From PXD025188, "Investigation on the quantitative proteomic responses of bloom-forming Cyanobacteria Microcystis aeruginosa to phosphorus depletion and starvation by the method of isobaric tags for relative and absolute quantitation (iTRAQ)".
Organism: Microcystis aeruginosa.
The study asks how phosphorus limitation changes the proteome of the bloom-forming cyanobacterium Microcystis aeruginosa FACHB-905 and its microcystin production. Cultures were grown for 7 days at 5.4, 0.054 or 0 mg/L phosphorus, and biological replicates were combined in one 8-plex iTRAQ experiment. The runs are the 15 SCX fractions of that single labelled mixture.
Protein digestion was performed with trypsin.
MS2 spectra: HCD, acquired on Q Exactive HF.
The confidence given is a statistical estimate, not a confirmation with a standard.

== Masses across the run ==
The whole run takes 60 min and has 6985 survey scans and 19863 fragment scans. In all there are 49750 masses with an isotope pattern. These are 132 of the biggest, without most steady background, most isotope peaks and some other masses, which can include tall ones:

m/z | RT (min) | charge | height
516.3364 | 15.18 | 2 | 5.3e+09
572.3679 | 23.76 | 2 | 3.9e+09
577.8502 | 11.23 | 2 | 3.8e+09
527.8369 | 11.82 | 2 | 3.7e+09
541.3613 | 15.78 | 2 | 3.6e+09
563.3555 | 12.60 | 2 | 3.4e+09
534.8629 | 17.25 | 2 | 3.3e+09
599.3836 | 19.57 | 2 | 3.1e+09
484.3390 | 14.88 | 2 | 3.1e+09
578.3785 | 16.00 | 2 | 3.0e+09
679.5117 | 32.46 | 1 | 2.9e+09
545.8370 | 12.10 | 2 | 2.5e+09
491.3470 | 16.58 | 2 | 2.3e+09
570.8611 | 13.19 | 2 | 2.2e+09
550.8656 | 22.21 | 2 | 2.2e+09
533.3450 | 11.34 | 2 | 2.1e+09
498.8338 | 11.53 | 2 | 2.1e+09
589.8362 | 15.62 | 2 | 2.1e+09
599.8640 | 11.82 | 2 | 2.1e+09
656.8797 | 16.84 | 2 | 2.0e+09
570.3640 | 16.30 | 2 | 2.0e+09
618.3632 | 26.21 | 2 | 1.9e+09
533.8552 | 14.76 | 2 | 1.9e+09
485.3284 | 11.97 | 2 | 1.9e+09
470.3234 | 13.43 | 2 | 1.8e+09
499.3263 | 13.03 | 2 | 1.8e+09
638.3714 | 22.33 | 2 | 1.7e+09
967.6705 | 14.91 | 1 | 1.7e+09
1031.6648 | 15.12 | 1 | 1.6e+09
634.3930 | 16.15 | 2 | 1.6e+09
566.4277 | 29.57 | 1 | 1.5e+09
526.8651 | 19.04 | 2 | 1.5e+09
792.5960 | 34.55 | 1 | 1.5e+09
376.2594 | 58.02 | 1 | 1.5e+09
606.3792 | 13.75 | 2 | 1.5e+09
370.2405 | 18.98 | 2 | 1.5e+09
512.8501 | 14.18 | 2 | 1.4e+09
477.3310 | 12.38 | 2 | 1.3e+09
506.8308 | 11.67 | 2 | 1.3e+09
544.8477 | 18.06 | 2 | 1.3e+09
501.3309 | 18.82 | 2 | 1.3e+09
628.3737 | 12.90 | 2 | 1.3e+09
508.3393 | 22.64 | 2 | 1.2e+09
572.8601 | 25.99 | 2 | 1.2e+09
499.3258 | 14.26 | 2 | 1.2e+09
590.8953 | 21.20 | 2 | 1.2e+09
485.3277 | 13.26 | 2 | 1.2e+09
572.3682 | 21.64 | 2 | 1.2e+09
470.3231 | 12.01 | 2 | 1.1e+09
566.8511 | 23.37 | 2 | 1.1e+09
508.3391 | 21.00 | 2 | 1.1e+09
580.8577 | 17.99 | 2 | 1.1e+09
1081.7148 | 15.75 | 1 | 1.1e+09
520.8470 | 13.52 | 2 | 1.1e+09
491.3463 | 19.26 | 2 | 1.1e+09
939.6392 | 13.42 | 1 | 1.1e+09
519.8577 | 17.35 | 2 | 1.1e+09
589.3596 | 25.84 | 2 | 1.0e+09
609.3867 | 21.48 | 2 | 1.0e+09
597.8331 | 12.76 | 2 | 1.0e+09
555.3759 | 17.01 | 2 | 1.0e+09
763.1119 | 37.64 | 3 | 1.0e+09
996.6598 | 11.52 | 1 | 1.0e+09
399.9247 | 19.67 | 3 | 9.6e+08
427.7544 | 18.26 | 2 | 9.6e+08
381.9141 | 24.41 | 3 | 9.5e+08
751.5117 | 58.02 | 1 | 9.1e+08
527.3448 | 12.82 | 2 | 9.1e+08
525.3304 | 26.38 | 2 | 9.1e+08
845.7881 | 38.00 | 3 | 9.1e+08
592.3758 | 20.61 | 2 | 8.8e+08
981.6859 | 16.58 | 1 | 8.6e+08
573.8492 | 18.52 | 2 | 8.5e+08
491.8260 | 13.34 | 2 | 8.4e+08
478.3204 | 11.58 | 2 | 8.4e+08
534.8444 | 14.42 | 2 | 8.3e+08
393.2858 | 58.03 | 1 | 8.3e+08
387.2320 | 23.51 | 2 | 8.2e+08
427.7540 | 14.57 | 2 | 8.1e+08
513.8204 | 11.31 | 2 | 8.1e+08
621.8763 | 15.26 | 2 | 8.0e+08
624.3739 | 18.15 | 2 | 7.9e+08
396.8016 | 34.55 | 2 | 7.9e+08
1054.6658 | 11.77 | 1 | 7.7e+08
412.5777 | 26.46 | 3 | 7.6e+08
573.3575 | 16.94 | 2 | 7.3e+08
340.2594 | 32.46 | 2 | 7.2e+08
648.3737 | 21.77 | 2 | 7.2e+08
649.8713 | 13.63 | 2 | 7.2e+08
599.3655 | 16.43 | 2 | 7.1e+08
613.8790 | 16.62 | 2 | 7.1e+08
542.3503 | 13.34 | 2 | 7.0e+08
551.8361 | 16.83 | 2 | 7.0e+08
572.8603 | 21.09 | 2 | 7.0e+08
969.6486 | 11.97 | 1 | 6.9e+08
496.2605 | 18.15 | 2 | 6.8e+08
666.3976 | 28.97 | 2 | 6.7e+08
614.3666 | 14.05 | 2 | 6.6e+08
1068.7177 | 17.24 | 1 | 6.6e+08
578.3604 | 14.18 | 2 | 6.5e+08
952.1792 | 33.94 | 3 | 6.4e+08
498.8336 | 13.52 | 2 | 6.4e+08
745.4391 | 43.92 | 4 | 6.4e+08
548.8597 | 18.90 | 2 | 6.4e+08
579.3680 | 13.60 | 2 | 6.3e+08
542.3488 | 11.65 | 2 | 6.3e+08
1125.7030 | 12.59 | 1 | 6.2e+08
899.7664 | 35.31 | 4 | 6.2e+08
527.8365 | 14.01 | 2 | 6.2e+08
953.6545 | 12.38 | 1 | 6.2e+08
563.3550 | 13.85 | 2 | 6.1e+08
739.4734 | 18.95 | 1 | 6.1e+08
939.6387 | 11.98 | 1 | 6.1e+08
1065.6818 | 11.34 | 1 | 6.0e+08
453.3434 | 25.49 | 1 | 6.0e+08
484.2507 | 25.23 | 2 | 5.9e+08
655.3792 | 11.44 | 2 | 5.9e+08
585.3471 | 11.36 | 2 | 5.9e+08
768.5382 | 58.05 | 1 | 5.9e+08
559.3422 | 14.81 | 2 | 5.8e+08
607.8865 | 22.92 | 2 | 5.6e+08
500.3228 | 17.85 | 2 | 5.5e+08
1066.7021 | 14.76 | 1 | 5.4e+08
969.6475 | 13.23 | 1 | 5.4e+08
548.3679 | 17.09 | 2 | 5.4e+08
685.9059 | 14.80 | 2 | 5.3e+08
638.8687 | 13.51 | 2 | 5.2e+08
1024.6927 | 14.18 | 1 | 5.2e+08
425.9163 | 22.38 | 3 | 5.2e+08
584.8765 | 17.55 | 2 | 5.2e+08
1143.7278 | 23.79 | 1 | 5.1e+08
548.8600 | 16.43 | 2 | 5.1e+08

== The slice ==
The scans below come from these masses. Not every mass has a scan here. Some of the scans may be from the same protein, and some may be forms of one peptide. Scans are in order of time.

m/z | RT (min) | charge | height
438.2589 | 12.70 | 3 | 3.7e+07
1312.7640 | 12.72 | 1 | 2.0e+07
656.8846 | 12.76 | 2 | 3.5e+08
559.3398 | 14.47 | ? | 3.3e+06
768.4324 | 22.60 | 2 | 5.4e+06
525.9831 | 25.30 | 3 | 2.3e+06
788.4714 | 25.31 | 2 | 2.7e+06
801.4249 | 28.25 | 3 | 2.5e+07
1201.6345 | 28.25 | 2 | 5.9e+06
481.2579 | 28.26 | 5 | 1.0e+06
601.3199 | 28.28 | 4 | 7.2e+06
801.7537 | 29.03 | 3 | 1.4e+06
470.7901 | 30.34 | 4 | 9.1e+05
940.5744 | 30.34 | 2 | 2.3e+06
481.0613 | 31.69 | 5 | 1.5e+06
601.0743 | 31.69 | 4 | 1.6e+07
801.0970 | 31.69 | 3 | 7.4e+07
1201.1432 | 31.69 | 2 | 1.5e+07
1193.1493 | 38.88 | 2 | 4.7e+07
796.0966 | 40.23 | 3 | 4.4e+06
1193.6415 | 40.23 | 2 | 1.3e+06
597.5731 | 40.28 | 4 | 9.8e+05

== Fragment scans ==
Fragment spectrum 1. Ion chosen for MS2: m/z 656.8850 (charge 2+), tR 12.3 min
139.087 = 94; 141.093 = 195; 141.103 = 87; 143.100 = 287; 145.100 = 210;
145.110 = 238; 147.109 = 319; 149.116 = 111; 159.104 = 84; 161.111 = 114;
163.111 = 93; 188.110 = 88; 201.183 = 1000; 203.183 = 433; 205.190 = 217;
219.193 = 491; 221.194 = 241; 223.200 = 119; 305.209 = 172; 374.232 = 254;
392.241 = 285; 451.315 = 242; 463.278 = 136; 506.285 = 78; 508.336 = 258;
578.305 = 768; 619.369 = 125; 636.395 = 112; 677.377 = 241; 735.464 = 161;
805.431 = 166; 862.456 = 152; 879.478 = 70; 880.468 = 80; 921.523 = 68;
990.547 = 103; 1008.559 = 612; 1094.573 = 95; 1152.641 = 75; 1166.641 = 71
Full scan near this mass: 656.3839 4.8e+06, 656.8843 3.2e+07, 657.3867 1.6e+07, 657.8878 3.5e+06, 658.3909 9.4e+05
Matches:
1. (itraq8)-SADVQGK(itraq8): 0.99
Protein: Allophycocyanin beta subunit (apcB, B0JRU8)
Marked peaks: 305.209 is tag ion, 392.241 is b1, 451.315 is y1, 463.278 is b2, 508.336 is y2, 578.305 is b3, 619.369 is y3-NH3, 636.395 is y3, 677.377 is b4, 735.464 is y4, 805.431 is b5, 862.456 is b6, 921.523 is y6

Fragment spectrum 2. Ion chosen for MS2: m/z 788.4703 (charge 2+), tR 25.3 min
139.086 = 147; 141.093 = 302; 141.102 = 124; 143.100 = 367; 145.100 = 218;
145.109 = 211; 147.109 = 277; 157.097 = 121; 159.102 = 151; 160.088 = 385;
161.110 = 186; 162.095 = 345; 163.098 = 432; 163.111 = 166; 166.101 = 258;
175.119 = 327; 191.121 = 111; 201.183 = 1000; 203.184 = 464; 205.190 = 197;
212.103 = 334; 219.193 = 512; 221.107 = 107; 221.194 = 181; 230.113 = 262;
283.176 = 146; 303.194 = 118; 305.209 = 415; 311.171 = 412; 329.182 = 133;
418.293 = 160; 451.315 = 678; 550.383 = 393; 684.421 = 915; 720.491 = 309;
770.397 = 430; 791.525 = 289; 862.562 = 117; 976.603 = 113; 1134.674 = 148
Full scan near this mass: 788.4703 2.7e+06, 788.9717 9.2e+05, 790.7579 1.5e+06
Matches:
1. AASVISANAAGIVK(itraq8): 0.99
Protein: Allophycocyanin beta subunit (apcB, B0JRU8)
Marked peaks: 212.103 is b3-H2O, 230.113 is b3, 305.209 is tag ion, 311.171 is b4-H2O, 329.182 is b4, 451.315 is y1, 550.383 is y2, 720.491 is y4, 791.525 is y5, 862.562 is y6, 976.603 is y7, 1134.674 is y9

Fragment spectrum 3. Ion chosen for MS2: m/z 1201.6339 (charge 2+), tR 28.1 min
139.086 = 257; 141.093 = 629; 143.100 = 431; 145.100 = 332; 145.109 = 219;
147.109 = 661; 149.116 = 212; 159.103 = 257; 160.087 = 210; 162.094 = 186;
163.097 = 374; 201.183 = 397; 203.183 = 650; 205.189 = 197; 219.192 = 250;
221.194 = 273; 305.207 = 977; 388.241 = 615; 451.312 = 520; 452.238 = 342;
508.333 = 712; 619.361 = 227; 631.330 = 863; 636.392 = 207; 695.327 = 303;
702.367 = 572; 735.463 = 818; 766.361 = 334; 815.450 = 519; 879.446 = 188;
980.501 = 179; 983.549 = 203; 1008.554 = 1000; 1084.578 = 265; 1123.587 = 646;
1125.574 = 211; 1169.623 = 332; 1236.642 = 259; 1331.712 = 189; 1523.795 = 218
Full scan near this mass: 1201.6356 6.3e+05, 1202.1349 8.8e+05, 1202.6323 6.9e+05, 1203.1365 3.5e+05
Relative to scan 1, the neutral mass is about 1089.50 Da heavier. The peaks in common include scan 1's y1, y2, y3 and y4.
Matches:
1. (itraq8)-M(ox)QDAITSVIN(deam)SADVQGK(itraq8): 0.99
Protein: Allophycocyanin beta subunit (apcB, B0JRU8)
Marked peaks: 305.207 is tag ion, 451.312 is y1, 452.238 is b1, 508.333 is y2, 619.361 is y3-NH3, 631.330 is b3-CH4SO, 636.392 is y3, 695.327 is b3, 702.367 is b4-CH4SO, 735.463 is y4, 766.361 is b4, 815.450 is b5-CH4SO, 879.446 is b5, 980.501 is b6, 1008.554 is y7, 1123.587 is y8, 1169.623 is precursor-CH4SO^2, 1236.642 is y9, 1523.795 is y12

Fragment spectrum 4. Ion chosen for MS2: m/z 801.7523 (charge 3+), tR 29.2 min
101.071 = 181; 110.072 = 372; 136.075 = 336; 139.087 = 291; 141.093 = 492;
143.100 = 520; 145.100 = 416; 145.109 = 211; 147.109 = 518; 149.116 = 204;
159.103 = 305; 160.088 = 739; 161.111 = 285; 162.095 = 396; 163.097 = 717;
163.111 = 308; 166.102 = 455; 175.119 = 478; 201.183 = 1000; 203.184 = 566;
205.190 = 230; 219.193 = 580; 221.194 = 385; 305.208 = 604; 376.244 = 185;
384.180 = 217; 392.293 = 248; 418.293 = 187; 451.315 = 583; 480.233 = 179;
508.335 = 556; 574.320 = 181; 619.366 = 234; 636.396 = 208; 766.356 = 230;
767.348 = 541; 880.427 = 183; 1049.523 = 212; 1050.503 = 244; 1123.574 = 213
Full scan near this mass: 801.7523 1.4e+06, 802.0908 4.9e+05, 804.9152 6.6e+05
Relative to scan 3, this peptide measures about 0.98 Da heavier. Shared peaks include that scan's y1, y2, y3 and y8. Moved by the same mass: that scan's b4 to 767.348, b5 to 880.427.
Matches:
1. (itraq8)-M(ox)Q(deam)DAITSVIN(deam)SADVQGK(itraq8): 0.85
2. anything else: 0.15
Protein: Allophycocyanin beta subunit (apcB, B0JRU8)
Marked peaks: 101.071 is imm. Q, 305.208 is tag ion, 451.315 is y1, 508.335 is y2, 619.366 is y3-NH3, 636.396 is y3, 767.348 is b4, 880.427 is b5, 1050.503 is b7-H2O, 1123.574 is y8

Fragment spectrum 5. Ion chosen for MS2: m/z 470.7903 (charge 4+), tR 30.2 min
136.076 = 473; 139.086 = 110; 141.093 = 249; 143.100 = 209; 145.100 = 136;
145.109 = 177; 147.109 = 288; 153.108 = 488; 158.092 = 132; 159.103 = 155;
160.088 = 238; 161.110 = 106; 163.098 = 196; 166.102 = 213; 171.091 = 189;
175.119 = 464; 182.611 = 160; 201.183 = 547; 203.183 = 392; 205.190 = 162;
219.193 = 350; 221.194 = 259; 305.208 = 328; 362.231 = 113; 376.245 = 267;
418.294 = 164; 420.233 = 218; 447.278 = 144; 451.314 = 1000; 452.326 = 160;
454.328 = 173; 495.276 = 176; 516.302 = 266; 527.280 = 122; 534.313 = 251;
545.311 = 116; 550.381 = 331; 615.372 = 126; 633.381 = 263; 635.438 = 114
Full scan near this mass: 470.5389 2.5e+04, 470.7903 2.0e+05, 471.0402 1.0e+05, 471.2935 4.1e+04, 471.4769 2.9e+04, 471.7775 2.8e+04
Relative to scan 2, this peptide measures about 304.21 Da heavier. Shared peaks include scan 2's y1 and y2. Shifted by that mass: scan 2's b3 to 534.313, b4 to 633.381.
Matches:
1. (itraq8)-AASVISANAAGIVK(itraq8): 0.90
Protein: Allophycocyanin beta subunit (apcB, B0JRU8)
Marked peaks: 305.208 is tag ion, 376.245 is b1, 447.278 is b2, 451.314 is y1, 516.302 is b3-H2O, 534.313 is b3, 550.381 is y2, 615.372 is b4-H2O, 633.381 is b4

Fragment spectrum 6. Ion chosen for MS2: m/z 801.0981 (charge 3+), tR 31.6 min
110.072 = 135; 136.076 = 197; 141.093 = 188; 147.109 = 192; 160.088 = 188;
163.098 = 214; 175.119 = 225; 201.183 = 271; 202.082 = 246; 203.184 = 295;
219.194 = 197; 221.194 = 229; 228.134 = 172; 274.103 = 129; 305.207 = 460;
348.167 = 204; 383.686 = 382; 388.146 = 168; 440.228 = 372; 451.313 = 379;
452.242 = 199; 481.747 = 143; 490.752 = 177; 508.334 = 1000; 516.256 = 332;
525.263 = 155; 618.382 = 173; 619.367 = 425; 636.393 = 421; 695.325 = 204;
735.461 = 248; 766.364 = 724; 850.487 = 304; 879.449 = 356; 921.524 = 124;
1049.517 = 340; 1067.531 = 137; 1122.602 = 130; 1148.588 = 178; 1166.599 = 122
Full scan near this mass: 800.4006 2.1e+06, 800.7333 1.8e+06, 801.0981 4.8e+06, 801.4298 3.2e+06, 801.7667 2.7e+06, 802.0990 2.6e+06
Compared with scan 3, this peptide measures about 0.98 Da lighter. Recurring here: that scan's b1, b3, b4, b5, y1, y2, y3 and y4. Moved by the same mass: scan 3's y8 to 1122.602.
Matches:
1. (itraq8)-M(ox)QDAITSVINSADVQGK(itraq8): 0.99
Protein: Allophycocyanin beta subunit (apcB, B0JRU8)
Marked peaks: 202.082 is internal NS, 228.134 is internal IN, 274.103 is internal SAD, 388.146 is internal NSAD, 451.313 is y1, 452.242 is b1, 508.334 is y2, 618.382 is y3-H2O, 619.367 is y3-NH3, 636.393 is y3, 695.325 is b3, 735.461 is y4, 766.364 is b4, 850.487 is y5, 879.449 is b5, 921.524 is y6, 1049.517 is b7-H2O, 1067.531 is b7, 1122.602 is y8, 1148.588 is b8-H2O, 1166.599 is b8

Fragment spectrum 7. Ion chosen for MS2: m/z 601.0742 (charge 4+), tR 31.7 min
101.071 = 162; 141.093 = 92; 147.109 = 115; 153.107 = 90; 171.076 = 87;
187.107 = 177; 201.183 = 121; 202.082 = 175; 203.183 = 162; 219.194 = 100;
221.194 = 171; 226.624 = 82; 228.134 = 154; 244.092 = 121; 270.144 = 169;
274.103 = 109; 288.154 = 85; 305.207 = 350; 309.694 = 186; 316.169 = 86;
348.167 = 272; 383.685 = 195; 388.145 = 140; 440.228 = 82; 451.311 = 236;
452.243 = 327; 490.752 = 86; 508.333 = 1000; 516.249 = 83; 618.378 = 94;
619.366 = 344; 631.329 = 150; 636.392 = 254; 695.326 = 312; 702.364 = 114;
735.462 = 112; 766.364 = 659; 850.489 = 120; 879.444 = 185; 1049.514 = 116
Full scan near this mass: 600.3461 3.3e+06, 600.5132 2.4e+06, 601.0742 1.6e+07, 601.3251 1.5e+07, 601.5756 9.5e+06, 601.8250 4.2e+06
Same neutral mass as scan 6, at another charge and at about the same time. The peaks in common include scan 6's b3, b4, b5, y1, y2, y3, y4 and y5.
Matches:
1. (itraq8)-M(ox)QDAITSVINSADVQGK(itraq8): 0.99
Protein: Allophycocyanin beta subunit (apcB, B0JRU8)
Marked peaks: 101.071 is imm. Q, 187.107 is internal SV, 202.082 is internal NS, 228.134 is internal IN, 244.092 is internal QD, 270.144 is internal TSV-H2O, 274.103 is internal SAD, 288.154 is internal TSV, 305.207 is tag ion, 388.145 is internal NSAD, 451.311 is y1, 452.243 is b1, 508.333 is y2, 618.378 is y3-H2O, 619.366 is y3-NH3, 631.329 is b3-CH4SO, 636.392 is y3, 695.326 is b3, 702.364 is b4-CH4SO, 735.462 is y4, 766.364 is b4, 850.489 is y5, 879.444 is b5, 1049.514 is b7-H2O

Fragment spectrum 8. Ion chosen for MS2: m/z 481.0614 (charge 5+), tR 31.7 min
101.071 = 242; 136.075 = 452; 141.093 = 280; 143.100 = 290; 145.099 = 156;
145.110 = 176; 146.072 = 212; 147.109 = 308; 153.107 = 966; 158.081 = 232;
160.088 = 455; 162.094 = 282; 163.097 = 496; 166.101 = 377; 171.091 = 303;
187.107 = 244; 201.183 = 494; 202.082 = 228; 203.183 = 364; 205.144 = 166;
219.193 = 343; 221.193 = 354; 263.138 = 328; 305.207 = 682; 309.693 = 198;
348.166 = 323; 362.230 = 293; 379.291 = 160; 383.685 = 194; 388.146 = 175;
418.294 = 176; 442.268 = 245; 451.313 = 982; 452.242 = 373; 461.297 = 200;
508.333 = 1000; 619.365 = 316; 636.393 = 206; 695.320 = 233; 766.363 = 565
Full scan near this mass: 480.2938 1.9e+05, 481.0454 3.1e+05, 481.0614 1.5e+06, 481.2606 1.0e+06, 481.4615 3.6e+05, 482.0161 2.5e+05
The same neutral mass as scan 6, in a different charge state and at about the same time. Recurring here: scan 6's b1, b3, b4, y1, y2 and y3.
Matches:
1. (itraq8)-M(ox)QDAITSVINSADVQGK(itraq8): 0.90
Protein: Allophycocyanin beta subunit (apcB, B0JRU8)
Marked peaks: 101.071 is imm. Q, 305.207 is tag ion, 451.313 is y1, 452.242 is b1, 508.333 is y2, 619.365 is y3-NH3, 636.393 is y3, 695.320 is b3, 766.363 is b4

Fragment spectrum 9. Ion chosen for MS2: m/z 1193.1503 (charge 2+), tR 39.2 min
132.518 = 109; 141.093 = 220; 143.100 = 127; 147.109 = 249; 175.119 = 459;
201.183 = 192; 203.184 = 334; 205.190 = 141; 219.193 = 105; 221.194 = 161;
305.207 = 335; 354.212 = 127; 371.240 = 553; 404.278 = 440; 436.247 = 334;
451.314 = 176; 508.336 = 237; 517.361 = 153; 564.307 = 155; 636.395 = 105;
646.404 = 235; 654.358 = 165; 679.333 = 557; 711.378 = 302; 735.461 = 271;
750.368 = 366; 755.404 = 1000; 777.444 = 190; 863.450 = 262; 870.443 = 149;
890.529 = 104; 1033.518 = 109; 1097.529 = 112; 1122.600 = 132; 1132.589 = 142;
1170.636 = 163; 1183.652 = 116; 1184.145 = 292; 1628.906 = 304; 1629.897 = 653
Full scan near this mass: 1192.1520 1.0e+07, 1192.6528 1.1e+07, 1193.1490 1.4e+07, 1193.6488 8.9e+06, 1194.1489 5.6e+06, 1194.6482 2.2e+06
Relative to scan 7, this peptide measures about 15.98 Da lighter. Recurring here: scan 7's y1, y2, y3 and y4. Moved by the same mass: scan 7's b3 to 679.333, b4 to 750.368, b5 to 863.450.
Matches:
1. (itraq8)-MQDAITSVINSADVQGK(itraq8): 0.99
Protein: Allophycocyanin beta subunit (apcB, B0JRU8)
Marked peaks: 305.207 is tag ion, 436.247 is b1, 451.314 is y1, 508.336 is y2, 564.307 is b2, 636.395 is y3, 679.333 is b3, 735.461 is y4, 750.368 is b4, 863.450 is b5, 1033.518 is b7-H2O, 1122.600 is y8, 1132.589 is b8-H2O, 1184.145 is precursor-H2O^2

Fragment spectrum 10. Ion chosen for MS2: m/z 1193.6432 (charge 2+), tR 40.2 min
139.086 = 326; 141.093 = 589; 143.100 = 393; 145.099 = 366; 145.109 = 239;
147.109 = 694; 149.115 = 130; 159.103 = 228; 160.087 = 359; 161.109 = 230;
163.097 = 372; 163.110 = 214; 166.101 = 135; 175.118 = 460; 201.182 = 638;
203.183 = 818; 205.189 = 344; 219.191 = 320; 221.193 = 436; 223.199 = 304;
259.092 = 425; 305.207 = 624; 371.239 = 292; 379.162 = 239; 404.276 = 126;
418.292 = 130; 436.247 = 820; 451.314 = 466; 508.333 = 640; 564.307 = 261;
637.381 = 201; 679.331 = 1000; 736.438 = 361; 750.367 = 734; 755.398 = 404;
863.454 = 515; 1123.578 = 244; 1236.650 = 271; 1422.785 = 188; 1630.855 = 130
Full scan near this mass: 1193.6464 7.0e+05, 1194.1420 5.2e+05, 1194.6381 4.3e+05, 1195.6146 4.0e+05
Against scan 9, the neutral mass is about 0.99 Da heavier. The peaks in common include scan 9's b1, b2, b3, b4, b5, y1 and y2. Moved by the same mass: scan 9's y3 to 637.381, y4 to 736.438, y8 to 1123.578.
Matches:
1. (itraq8)-MQDAITSVINSADVQ(deam)GK(itraq8): 0.99
Protein: Allophycocyanin beta subunit (apcB, B0JRU8)
Marked peaks: 305.207 is tag ion, 436.247 is b1, 451.314 is y1, 508.333 is y2, 564.307 is b2, 637.381 is y3, 679.331 is b3, 736.438 is y4, 750.367 is b4, 863.454 is b5, 1123.578 is y8, 1236.650 is y9, 1422.785 is y11

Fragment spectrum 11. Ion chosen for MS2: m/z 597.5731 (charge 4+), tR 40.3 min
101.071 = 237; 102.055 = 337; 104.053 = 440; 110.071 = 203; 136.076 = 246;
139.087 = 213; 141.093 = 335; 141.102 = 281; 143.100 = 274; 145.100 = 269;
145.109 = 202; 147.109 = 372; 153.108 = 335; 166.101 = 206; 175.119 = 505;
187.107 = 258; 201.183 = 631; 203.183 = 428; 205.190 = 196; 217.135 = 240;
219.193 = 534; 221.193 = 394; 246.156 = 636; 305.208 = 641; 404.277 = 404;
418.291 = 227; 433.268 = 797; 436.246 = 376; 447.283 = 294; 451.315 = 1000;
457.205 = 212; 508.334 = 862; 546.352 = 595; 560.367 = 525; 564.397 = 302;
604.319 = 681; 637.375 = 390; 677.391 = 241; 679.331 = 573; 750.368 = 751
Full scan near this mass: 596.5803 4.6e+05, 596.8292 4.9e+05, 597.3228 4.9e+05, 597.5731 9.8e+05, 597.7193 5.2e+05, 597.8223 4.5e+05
Matches:
1. (itraq8)-MQDAITSVINSADVQ(deam)GK(itraq8) as its M+1 isotope: 0.60
2. (itraq8)-MQDAITSVIN(deam)SADVQGK(itraq8) as its M+1 isotope: 0.05
3. anything else: 0.35
Protein: Allophycocyanin beta subunit (apcB, B0JRU8), if the peptide is right
Marked peaks under the best match: 101.071 is imm. Q, 104.053 is imm. M, 246.156 is y2-NH3^2, 305.208 is tag ion, 436.246 is b1, 451.315 is y1, 508.334 is y2, 637.375 is y3, 679.331 is b3, 750.368 is b4

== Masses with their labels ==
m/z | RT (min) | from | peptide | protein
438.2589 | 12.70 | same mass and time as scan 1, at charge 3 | (itraq8)-SADVQGK(itraq8) | apcB
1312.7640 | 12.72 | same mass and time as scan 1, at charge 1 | (itraq8)-SADVQGK(itraq8) | apcB
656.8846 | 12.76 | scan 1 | (itraq8)-SADVQGK(itraq8) | apcB
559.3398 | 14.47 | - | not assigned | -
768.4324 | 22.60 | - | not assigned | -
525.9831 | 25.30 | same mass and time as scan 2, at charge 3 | AASVISANAAGIVK(itraq8) | apcB
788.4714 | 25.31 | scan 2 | AASVISANAAGIVK(itraq8) | apcB
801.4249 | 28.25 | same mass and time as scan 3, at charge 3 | (itraq8)-M(ox)QDAITSVIN(deam)SADVQGK(itraq8) | apcB
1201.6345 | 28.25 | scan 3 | (itraq8)-M(ox)QDAITSVIN(deam)SADVQGK(itraq8) | apcB
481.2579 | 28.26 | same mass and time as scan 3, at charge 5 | (itraq8)-M(ox)QDAITSVIN(deam)SADVQGK(itraq8) | apcB
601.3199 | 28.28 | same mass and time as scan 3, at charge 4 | (itraq8)-M(ox)QDAITSVIN(deam)SADVQGK(itraq8) | apcB
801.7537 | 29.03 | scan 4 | (itraq8)-M(ox)Q(deam)DAITSVIN(deam)SADVQGK(itraq8) | apcB
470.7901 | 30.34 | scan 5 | (itraq8)-AASVISANAAGIVK(itraq8) | apcB
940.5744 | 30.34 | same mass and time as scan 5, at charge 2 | (itraq8)-AASVISANAAGIVK(itraq8) | apcB
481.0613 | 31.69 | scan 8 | (itraq8)-M(ox)QDAITSVINSADVQGK(itraq8) | apcB
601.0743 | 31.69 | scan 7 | (itraq8)-M(ox)QDAITSVINSADVQGK(itraq8) | apcB
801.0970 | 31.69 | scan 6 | (itraq8)-M(ox)QDAITSVINSADVQGK(itraq8) | apcB
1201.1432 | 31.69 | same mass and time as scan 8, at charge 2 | (itraq8)-M(ox)QDAITSVINSADVQGK(itraq8) | apcB
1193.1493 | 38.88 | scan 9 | (itraq8)-MQDAITSVINSADVQGK(itraq8) | apcB
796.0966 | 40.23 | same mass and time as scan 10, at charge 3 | (itraq8)-MQDAITSVINSADVQ(deam)GK(itraq8) | apcB
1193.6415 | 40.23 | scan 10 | (itraq8)-MQDAITSVINSADVQ(deam)GK(itraq8) | apcB
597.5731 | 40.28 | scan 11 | (itraq8)-MQDAITSVINSADVQ(deam)GK(itraq8) as its M+1 isotope (uncertain) | apcB, if the peptide is right

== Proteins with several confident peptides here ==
- Scans 1, 2, 3, 4, 5, 6, 7, 8, 9 and 10: 3 peptides of Allophycocyanin beta subunit (apcB, B0JRU8). These scans cover residues 1-17 and 40-53 of its 161 residues. Scan 11 may belong here too.